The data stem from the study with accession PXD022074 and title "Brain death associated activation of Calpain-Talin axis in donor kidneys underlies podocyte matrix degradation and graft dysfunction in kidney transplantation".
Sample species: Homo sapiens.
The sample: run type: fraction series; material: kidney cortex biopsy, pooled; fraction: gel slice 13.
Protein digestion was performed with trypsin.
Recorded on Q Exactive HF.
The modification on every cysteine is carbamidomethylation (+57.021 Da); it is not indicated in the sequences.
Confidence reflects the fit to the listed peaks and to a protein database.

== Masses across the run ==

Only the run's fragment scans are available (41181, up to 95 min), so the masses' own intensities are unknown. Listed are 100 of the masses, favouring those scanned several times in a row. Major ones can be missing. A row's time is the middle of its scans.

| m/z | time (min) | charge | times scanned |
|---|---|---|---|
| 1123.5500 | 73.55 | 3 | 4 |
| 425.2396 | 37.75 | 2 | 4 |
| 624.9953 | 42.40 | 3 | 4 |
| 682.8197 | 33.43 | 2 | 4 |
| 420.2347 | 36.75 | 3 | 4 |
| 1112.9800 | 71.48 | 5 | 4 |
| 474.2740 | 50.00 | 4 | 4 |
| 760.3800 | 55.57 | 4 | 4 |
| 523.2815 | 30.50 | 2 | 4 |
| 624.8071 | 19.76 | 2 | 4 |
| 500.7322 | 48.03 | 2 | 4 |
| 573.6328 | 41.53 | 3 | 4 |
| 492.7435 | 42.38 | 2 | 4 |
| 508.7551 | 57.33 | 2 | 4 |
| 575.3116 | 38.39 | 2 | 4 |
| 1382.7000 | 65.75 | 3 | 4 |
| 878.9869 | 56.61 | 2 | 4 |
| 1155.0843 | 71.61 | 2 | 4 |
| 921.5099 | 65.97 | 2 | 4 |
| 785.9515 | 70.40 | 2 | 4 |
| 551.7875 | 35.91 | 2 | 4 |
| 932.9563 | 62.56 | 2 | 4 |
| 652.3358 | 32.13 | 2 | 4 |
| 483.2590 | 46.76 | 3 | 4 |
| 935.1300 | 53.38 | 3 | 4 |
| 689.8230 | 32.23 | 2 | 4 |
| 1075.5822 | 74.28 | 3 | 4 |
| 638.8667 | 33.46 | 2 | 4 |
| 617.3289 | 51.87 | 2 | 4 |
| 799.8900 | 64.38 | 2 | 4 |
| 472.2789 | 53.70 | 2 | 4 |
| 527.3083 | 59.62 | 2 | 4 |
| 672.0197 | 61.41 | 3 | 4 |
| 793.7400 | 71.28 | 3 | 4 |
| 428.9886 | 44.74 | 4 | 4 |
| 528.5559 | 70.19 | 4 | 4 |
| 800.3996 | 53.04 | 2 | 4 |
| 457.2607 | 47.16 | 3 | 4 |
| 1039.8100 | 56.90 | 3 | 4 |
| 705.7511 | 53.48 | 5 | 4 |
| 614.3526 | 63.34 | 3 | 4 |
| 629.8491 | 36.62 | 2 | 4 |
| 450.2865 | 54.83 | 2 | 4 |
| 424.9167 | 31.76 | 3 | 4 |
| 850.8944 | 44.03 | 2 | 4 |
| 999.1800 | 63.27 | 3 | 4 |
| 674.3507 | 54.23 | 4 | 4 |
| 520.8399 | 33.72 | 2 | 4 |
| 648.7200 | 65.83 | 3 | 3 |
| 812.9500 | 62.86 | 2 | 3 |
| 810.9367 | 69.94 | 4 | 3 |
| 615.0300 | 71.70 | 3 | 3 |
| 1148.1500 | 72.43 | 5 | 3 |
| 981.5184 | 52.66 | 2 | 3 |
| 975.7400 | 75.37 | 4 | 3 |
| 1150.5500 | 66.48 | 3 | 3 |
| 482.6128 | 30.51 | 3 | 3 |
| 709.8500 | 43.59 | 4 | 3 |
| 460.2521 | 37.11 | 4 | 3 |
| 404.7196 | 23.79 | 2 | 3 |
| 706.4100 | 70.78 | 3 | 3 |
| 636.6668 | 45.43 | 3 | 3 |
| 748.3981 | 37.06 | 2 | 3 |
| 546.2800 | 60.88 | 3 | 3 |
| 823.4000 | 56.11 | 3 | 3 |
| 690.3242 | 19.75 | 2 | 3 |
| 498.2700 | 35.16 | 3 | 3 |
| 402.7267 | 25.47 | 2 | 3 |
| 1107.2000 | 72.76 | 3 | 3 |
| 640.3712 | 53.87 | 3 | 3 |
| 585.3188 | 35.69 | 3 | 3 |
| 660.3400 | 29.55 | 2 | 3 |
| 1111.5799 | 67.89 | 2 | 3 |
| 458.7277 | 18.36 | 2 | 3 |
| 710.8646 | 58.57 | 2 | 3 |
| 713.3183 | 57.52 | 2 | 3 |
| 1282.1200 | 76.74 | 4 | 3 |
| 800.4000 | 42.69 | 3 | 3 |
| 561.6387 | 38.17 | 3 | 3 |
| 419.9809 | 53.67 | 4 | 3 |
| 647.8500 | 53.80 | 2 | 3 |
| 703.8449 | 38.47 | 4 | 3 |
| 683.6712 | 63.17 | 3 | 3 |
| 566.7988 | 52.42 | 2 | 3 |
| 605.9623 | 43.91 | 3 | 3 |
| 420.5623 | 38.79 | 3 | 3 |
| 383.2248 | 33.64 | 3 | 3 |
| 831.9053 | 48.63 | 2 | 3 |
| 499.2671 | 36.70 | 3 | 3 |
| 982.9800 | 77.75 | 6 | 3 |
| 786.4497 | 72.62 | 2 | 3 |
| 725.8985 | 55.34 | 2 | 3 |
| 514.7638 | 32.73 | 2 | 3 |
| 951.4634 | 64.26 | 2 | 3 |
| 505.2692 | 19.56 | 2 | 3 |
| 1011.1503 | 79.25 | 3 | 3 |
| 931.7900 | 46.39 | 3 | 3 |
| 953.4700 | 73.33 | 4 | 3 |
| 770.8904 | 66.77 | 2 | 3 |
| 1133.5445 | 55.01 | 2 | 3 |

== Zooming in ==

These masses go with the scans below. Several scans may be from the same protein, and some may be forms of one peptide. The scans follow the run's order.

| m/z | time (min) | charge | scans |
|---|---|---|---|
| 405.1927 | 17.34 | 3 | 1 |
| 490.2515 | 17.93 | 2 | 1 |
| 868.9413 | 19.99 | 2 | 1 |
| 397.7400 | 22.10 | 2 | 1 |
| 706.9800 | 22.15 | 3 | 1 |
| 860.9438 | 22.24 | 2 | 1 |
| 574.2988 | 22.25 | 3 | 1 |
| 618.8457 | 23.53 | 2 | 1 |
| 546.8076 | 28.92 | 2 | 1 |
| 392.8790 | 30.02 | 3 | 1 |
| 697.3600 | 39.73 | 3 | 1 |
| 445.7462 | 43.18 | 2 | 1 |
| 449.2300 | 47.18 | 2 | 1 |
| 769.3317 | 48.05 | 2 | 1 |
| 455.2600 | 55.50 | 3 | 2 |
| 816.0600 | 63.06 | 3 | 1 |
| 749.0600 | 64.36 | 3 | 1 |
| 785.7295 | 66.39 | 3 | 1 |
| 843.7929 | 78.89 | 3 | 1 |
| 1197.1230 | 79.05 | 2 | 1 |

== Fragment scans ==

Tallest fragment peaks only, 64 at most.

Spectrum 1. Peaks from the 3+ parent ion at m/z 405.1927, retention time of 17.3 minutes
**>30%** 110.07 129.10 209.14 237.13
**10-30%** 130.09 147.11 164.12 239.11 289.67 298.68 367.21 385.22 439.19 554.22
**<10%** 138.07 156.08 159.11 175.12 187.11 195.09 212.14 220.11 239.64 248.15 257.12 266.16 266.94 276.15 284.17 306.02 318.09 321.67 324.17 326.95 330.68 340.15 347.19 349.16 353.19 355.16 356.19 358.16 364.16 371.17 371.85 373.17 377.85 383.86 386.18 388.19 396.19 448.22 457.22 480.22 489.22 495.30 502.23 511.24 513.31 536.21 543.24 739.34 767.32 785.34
Ranked matches:
* HVSDDM[+15.9949]KTHK (99%)
Source protein: Adenylyl cyclase-associated protein 1 (CAP1, Q01518)
Identified fragments:
- 110.07: imm. H
- 129.10: y1-18
- 130.09: y1-17
- 147.11: y1
- 159.11: VS-28 internal
- 187.11: VS internal
- 209.14: a2
- 237.13: b2
- 239.11: TH internal
- 248.15: y4-18^2
- 266.16: y2-18
- 284.17: y2
- 298.68: y5-64^2
- 318.09: SDD internal
- 321.67: y5-18^2
- 324.17: b3
- 330.68: y5^2
- 356.19: y6-64^2
- 367.21: y3-18
- 383.86: parent-64^3
- 385.22: y3
- 388.19: y6^2
- 439.19: b4
- 457.22: y8-64^2
- 489.22: y8^2
- 495.30: y4-18
- 513.31: y4
- 536.21: b5-18
- 554.22: b5

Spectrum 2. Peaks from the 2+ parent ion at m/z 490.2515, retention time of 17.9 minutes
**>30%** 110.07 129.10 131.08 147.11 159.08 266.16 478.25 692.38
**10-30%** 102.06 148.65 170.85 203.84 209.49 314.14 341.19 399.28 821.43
Ranked matches:
* TGETIHGHK (99%)
Source protein: Ribokinase (RBKS, Q9H477)
Identified fragments:
- 102.06: imm. E
- 110.07: imm. H
- 129.10: y1-18
- 131.08: a2
- 147.11: y1
- 159.08: b2
- 266.16: y2-18
- 341.19: y3
- 478.25: y4
- 692.38: y6
- 821.43: y7

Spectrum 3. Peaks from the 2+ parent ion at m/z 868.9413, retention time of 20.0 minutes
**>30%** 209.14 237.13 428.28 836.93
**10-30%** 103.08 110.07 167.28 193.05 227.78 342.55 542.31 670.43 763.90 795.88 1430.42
Ranked matches:
* HVSDDM[+15.9949]KTHKNPALK (90%)
Source protein: Adenylyl cyclase-associated protein 1 (CAP1, Q01518)
Identified fragments:
- 110.07: imm. H
- 209.14: a2
- 237.13: b2
- 428.28: y4
- 670.43: y6
- 795.88: b14^2

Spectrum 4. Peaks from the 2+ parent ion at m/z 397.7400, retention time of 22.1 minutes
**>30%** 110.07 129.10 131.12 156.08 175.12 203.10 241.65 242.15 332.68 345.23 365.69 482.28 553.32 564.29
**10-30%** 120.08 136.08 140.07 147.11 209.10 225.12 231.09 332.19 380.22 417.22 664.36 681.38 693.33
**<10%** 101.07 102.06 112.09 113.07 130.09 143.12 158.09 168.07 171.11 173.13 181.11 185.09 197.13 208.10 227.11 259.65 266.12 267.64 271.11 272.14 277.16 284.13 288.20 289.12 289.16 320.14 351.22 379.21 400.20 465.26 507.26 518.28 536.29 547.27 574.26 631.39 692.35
Ranked matches:
* LQAHGIR (90%)
Source protein: Uridine 5'-monophosphate synthase (UMPS, P11172)
Identified fragments:
- 101.07: imm. Q
- 110.07: imm. H
- 112.09: imm. R-17
- 143.12: GI-28 internal
- 158.09: y1-17
- 171.11: GI internal
- 175.12: y1
- 181.11: AH-28 internal
- 209.10: AH internal
- 225.12: b2-17
- 241.65: y4^2
- 242.15: b2
- 266.12: AHG internal
- 277.16: y5^2
- 288.20: y2
- 332.68: y6-17^2
- 345.23: y3
- 379.21: AHGI internal
- 465.26: y4-17
- 482.28: y4
- 507.26: b5
- 536.29: y5-17
- 553.32: y5
- 664.36: y6-17
- 681.38: y6

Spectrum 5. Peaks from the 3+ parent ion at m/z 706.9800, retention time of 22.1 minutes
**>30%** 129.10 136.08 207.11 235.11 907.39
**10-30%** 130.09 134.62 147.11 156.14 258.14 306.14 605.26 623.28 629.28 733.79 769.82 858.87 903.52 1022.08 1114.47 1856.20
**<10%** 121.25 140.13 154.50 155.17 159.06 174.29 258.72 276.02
Ranked matches:
* YAAPSKEEEGGGDGHSEAAEK (90%)
Source protein: TELO2-interacting protein 2 (TTI2, Q6NXR4)
Identified fragments:
- 129.10: y1-18
- 130.09: y1-17
- 136.08: imm. Y
- 147.11: y1
- 207.11: a2
- 235.11: b2
- 258.14: y2-18
- 306.14: b3
- 605.26: y18^3
- 858.87: y17^2
- 907.39: y18^2
- 1114.47: y12

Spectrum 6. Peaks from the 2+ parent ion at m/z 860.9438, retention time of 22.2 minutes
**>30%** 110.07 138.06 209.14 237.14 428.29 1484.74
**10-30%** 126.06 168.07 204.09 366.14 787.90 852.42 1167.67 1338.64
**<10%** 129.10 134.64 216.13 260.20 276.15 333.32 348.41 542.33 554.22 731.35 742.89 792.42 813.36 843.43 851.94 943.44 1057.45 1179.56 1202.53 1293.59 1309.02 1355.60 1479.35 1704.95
Relative to scan 3, the neutral mass is about 15.99 Da lighter. Recurring here: scan 3's b2 and y4. Moved by the same mass, divided by the ion's charge: scan 3's b14^2 to 787.90.
Ranked matches:
* HVSDDMKTHKNPALK (99%)
Source protein: Adenylyl cyclase-associated protein 1 (CAP1, Q01518)
Identified fragments:
- 110.07: imm. H
- 129.10: y1-18
- 209.14: a2
- 237.14: b2
- 260.20: y2
- 428.29: y4
- 542.33: y5
- 554.22: b5
- 731.35: b13^2
- 742.89: y13^2
- 787.90: b14^2
- 792.42: y14^2
- 813.36: b7
- 851.94: parent-18^2
- 852.42: parent-17^2
- 1167.67: y10
- 1179.56: b10
- 1293.59: b11
- 1484.74: y13

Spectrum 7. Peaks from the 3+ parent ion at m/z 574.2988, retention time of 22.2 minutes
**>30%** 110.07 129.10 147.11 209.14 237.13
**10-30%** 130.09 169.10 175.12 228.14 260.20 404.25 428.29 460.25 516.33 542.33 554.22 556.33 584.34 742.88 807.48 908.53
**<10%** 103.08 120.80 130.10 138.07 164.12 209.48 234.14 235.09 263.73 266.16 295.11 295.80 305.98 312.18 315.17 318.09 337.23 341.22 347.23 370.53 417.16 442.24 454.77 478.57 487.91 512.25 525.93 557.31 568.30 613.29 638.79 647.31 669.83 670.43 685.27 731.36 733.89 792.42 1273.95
The same neutral mass as scan 6, in a different charge state and at about the same time. Recurring here: scan 6's b2, b5, b13^2, y2, y4, y5, y13^2 and y14^2.
Ranked matches:
* HVSDDMKTHKNPALK (99%)
Source protein: Adenylyl cyclase-associated protein 1 (CAP1, Q01518)
Identified fragments:
- 110.07: imm. H
- 129.10: y1-18
- 130.09: y1-17
- 147.11: y1
- 169.10: PA internal
- 209.14: a2
- 237.13: b2
- 260.20: y2
- 318.09: SDD internal
- 404.25: y7^2
- 417.16: VSDD internal
- 428.29: y4
- 454.77: y8^2
- 542.33: y5
- 554.22: b5
- 568.30: parent-18^3
- 584.34: y10^2
- 638.79: b11-17^2
- 647.31: b11^2
- 670.43: y6
- 685.27: b6
- 731.36: b13^2
- 742.88: y13^2
- 792.42: y14^2
- 807.48: y7
- 908.53: y8

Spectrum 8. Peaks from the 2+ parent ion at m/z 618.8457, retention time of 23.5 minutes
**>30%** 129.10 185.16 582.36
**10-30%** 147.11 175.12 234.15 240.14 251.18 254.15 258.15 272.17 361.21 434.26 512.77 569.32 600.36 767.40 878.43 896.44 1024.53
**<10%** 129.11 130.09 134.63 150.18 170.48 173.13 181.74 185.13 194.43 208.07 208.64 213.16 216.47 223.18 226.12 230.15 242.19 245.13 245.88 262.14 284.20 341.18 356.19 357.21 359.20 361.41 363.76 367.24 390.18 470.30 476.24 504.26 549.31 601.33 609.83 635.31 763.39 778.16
Ranked matches:
* VLKEYKDVDK (99%)
Source protein: Adenylyl cyclase-associated protein 1 (CAP1, Q01518)
Identified fragments:
- 129.10: y1-18
- 130.09: y1-17
- 147.11: y1
- 185.16: a2
- 213.16: b2
- 262.14: y2
- 361.21: y3
- 470.30: b4
- 476.24: y4
- 504.26: y8-17^2
- 512.77: y8^2
- 549.31: KEYK internal
- 569.32: y9^2
- 767.40: y6
- 878.43: y7-18
- 896.44: y7
- 1024.53: y8

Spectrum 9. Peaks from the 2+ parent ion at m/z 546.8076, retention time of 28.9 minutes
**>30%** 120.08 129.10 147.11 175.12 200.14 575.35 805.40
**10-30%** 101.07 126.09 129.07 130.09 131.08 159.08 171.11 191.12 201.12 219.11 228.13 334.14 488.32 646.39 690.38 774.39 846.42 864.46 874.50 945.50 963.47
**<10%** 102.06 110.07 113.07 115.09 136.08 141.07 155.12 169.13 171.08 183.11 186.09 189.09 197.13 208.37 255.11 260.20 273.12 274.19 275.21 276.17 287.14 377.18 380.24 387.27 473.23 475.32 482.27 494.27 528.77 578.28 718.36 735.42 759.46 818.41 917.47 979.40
Ranked matches:
* FADIGNTVKK (99%)
Source protein: Uridine 5'-monophosphate synthase (UMPS, P11172)
Identified fragments:
- 120.08: imm. F
- 129.10: y1-18
- 130.09: y1-17
- 147.11: y1
- 191.12: a2
- 219.11: b2
- 255.11: GNT-18 internal
- 273.12: GNT internal
- 275.21: y2
- 334.14: b3
- 380.24: y7^2
- 475.32: y4
- 646.39: y6
- 759.46: y7
- 818.41: b8
- 874.50: y8

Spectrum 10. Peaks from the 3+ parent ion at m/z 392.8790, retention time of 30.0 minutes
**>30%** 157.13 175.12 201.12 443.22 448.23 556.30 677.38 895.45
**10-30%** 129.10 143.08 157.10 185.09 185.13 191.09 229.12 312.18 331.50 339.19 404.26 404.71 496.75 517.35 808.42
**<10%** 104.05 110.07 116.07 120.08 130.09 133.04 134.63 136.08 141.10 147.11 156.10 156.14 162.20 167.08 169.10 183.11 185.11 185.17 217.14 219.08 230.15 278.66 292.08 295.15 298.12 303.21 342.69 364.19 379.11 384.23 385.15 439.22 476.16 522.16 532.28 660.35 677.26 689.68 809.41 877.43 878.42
Ranked matches: unidentified

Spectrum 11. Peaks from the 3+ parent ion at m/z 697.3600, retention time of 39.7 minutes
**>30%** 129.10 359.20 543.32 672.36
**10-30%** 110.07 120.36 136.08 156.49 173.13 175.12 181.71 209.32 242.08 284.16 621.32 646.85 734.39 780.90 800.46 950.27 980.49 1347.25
Ranked matches:
* LSTVEHMTVYEKEAIPSR (90%)
Source protein: Glycerophosphocholine cholinephosphodiesterase ENPP6 (ENPP6, Q6UWR7)
Identified fragments:
- 110.07: imm. H
- 136.08: imm. Y
- 173.13: a2
- 175.12: y1
- 284.16: b3-18
- 359.20: y3
- 543.32: y5
- 646.85: y11^2
- 672.36: y6
- 780.90: y13^2
- 800.46: y7
- 980.49: b9-18

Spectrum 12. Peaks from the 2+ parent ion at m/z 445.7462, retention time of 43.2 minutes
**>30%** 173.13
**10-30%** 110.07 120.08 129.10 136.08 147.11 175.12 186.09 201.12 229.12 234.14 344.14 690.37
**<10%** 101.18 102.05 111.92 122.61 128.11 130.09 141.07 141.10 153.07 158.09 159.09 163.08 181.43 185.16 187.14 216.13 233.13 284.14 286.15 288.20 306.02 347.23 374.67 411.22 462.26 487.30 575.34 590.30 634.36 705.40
Ranked matches:
* SLDLDISK (99%)
Source protein: 3-ketoacyl-CoA thiolase, mitochondrial (ACAA2, P42765)
Identified fragments:
- 129.10: y1-18
- 130.09: y1-17
- 147.11: y1
- 173.13: a2
- 201.12: b2
- 216.13: y2-18
- 229.12: LD internal
- 234.14: y2
- 344.14: DLD internal
- 347.23: y3
- 411.22: b4-18
- 462.26: y4
- 575.34: y5
- 690.37: y6

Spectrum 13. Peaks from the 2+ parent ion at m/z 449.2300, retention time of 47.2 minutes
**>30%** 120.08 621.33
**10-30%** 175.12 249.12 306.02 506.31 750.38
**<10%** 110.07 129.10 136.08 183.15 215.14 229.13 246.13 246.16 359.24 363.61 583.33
Ranked matches:
* FEDFLAR (90%)
Source protein: 2-oxoglutarate dehydrogenase-like, mitochondrial (OGDHL, Q9ULD0)
Identified fragments:
- 120.08: imm. F
- 175.12: y1
- 229.13: y2-17
- 246.16: y2
- 249.12: a2
- 359.24: y3
- 506.31: y4
- 621.33: y5
- 750.38: y6

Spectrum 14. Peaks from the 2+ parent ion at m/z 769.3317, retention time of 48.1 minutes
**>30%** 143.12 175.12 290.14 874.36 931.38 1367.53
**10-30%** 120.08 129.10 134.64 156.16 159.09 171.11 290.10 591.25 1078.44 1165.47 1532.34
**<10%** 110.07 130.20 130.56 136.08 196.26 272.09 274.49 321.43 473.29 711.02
Ranked matches:
* AVSDSFGPGEWDDR (99%)
Source protein: Protein lifeguard 3 (TMBIM1, Q969X1)
Identified fragments:
- 120.08: imm. F
- 143.12: a2
- 159.09: imm. W
- 171.11: b2
- 175.12: y1
- 290.14: y2
- 591.25: y4
- 874.36: y7
- 931.38: y8
- 1078.44: y9
- 1165.47: y10
- 1367.53: y12

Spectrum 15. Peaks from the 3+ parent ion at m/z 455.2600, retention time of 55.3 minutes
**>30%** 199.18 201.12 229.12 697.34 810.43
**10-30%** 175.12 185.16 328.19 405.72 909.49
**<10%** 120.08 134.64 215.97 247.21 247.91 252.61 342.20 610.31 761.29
Ranked matches:
* ILDLVISCFKR (90%)
Source protein: Histidine--tRNA ligase, mitochondrial (HARS2, P49590)
Identified fragments:
- 120.08: imm. F
- 175.12: y1
- 199.18: a2
- 201.12: IS internal
- 229.12: LD internal
- 328.19: DLV internal
- 342.20: b3
- 405.72: y6^2
- 610.31: y4
- 697.34: y5
- 810.43: y6
- 909.49: y7

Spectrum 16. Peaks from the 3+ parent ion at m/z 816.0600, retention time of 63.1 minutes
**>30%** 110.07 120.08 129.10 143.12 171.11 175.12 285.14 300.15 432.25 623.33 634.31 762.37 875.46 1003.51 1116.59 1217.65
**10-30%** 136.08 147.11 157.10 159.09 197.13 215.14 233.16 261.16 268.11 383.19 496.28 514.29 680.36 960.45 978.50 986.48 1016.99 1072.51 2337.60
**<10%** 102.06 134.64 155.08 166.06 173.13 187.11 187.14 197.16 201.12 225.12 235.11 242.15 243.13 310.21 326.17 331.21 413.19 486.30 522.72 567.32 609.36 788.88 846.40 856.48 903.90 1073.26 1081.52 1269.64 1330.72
Ranked matches:
* FHQLLDDESDPFDILREAER via the M+1 peak (85%)
* another sequence or form (15%)
Source protein: Intracellular hyaluronan-binding protein 4 (HABP4, Q5JVS0)
Identified fragments:
- 102.06: imm. E
- 110.07: imm. H
- 120.08: imm. F
- 175.12: y1
- 285.14: b2
- 413.19: b3
- 623.33: y10^2
- 788.88: y13^2
- 846.40: y14^2
- 903.90: y15^2
- 960.45: y16^2
- 1016.99: y17^2
- 1072.51: y18-17^2

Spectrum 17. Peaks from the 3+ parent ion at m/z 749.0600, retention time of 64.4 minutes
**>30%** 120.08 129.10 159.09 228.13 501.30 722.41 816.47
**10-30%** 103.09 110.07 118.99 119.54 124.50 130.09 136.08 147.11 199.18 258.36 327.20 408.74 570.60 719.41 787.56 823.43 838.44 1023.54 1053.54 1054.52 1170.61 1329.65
Ranked matches: unknown

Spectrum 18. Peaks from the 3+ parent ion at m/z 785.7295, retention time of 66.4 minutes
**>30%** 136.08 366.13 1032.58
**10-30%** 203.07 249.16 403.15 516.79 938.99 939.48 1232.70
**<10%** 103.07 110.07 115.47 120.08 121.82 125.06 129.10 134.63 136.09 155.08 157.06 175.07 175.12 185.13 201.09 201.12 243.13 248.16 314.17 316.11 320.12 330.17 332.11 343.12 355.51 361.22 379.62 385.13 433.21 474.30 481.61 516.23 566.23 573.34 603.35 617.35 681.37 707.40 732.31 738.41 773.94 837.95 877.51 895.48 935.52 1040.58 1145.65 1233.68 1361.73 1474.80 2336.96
Ranked matches:
* SDYISDEALESLPGFKEIVSR (99%)
Source protein: Glycerophosphocholine cholinephosphodiesterase ENPP6 (ENPP6, Q6UWR7)
Identified fragments:
- 120.08: imm. F
- 136.08: imm. Y
- 155.08: PG internal
- 175.07: a2
- 175.12: y1
- 185.13: AL internal
- 201.09: EA internal
- 201.12: IS internal
- 203.07: b2
- 243.13: LE internal
- 314.17: EAL internal
- 316.11: DEA internal
- 330.17: LES internal
- 332.11: SDE internal
- 361.22: y3
- 366.13: b3
- 403.15: SDEA internal
- 474.30: y4
- 516.79: y9^2
- 573.34: y10^2
- 603.35: y5
- 681.37: y12^2
- 837.95: y15^2
- 895.48: y16^2
- 935.52: y8
- 938.99: y17^2
- 1032.58: y9
- 1145.65: y10
- 1232.70: y11
- 1361.73: y12
- 1474.80: y13

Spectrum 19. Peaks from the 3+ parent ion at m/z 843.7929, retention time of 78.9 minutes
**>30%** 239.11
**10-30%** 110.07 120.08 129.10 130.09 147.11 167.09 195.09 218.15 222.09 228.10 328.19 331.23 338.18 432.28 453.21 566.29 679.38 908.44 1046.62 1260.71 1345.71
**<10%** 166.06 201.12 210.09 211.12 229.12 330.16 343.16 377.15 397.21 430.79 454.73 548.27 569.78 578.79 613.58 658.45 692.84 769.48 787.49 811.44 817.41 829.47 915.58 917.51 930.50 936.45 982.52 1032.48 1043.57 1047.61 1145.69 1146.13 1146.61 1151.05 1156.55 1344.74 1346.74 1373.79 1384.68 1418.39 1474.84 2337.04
Ranked matches:
* THVDILNDFTLDVMKELITLAK (99%)
Source protein: Uridine 5'-monophosphate synthase (UMPS, P11172)
Identified fragments:
- 110.07: imm. H
- 120.08: imm. F
- 129.10: y1-18
- 130.09: y1-17
- 147.11: y1
- 201.12: y2-17
- 211.12: a2
- 218.15: y2
- 239.11: b2
- 328.19: VDI internal
- 330.16: TLD internal
- 331.23: y3
- 338.18: b3
- 343.16: LND internal
- 377.15: NDF internal
- 397.21: b7^2
- 432.28: y4
- 453.21: b4
- 454.73: b8^2
- 548.27: b5-18
- 566.29: b5
- 569.78: b10-18^2
- 578.79: b10^2
- 658.45: y6
- 679.38: b6
- 692.84: b12^2
- 769.48: y7-18
- 787.49: y7
- 908.44: b8
- 915.58: y8
- 936.45: b16^2
- 982.52: y17^2
- 1046.62: y9
- 1145.69: y10
- 1146.13: y20^2
- 1156.55: b10
- 1260.71: y11
- 1373.79: y12
- 1384.68: b12
- 1474.84: y13

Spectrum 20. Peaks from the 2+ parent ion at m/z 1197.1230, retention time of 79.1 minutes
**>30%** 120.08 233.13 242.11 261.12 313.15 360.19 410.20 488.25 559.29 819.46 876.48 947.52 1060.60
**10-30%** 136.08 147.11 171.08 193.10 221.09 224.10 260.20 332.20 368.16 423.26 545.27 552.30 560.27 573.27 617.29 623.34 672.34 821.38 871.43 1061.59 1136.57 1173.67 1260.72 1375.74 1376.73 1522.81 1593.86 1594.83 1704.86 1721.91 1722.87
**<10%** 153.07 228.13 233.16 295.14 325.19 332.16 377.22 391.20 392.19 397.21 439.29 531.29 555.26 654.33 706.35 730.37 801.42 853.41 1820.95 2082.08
Ranked matches:
* [+42.0106]-AGAAPYVQAFDSLLAGPVAEYLK (85%)
* another sequence or form (15%)
Source protein: Adenylyl cyclase-associated protein 1 (CAP1, Q01518)
Identified fragments:
- 120.08: imm. F
- 136.08: imm. Y
- 147.11: y1
- 153.07: b2-18
- 171.08: b2
- 224.10: b3-18
- 228.13: VQ internal
- 233.13: PY-28 internal
- 242.11: b3
- 260.20: y2
- 261.12: PY internal
- 295.14: b4-18
- 313.15: b4
- 325.19: AGPV internal
- 332.16: APY internal
- 360.19: PYV internal
- 391.20: YVQ internal
- 392.19: b5-18
- 397.21: PVAE internal
- 410.20: b5
- 423.26: y3
- 488.25: PYVQ internal
- 545.27: a6
- 552.30: y4
- 555.26: b6-18
- 559.29: PYVQA internal
- 560.27: PVAEY internal
- 573.27: b6
- 623.34: y5
- 654.33: b7-18
- 672.34: b7
- 706.35: PYVQAF internal
- 819.46: y7
- 853.41: b9-18
- 871.43: b9
- 876.48: y8
- 947.52: y9
- 1060.60: y10
- 1173.67: y11
- 1260.72: y12
- 1375.74: y13
- 1522.81: y14
- 1593.86: y15
- 1704.86: y16-17
- 1721.91: y16

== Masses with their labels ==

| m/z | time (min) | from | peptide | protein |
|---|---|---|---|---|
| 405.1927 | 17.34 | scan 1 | HVSDDM[+15.9949]KTHK | CAP1 |
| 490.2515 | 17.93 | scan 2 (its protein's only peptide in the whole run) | TGETIHGHK | RBKS (rests on one peptide) |
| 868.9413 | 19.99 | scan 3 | HVSDDM[+15.9949]KTHKNPALK | CAP1 |
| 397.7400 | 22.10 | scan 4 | LQAHGIR | UMPS |
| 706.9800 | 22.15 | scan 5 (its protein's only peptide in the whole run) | YAAPSKEEEGGGDGHSEAAEK | TTI2 (rests on one peptide) |
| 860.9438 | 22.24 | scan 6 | HVSDDMKTHKNPALK | CAP1 |
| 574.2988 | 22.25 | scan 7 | HVSDDMKTHKNPALK | CAP1 |
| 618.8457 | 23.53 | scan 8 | VLKEYKDVDK | CAP1 |
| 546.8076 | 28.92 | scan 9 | FADIGNTVKK | UMPS |
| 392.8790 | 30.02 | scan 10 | unassigned | - |
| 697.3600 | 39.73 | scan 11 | LSTVEHMTVYEKEAIPSR | ENPP6 |
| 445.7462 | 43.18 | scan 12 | SLDLDISK | ACAA2 |
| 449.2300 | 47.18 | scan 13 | FEDFLAR | OGDHL |
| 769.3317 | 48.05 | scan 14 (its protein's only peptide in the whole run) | AVSDSFGPGEWDDR | TMBIM1 (rests on one peptide) |
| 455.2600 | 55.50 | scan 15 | ILDLVISCFKR | HARS2 |
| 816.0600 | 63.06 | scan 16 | FHQLLDDESDPFDILREAER via the M+1 peak | HABP4 |
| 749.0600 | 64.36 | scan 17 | unassigned | - |
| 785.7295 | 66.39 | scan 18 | SDYISDEALESLPGFKEIVSR | ENPP6 |
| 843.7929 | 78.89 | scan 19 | THVDILNDFTLDVMKELITLAK | UMPS |
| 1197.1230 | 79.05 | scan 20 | [+42.0106]-AGAAPYVQAFDSLLAGPVAEYLK | CAP1 |

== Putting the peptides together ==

- Scans 1, 3, 6, 7, 8 and 20: 4 peptides of Adenylyl cyclase-associated protein 1 (CAP1, Q01518). These scans cover residues 38-60, 168-177 and 273-287 of its 475 residues.
- Scans 4, 9 and 19: 3 peptides of Uridine 5'-monophosphate synthase (UMPS, P11172). These scans cover residues 163-169, 282-303 and 315-324 of its 480 residues.
- Scans 11 and 18: 2 peptides of Glycerophosphocholine cholinephosphodiesterase ENPP6 (ENPP6, Q6UWR7). These scans cover residues 36-56 and 290-307 of its 440 residues.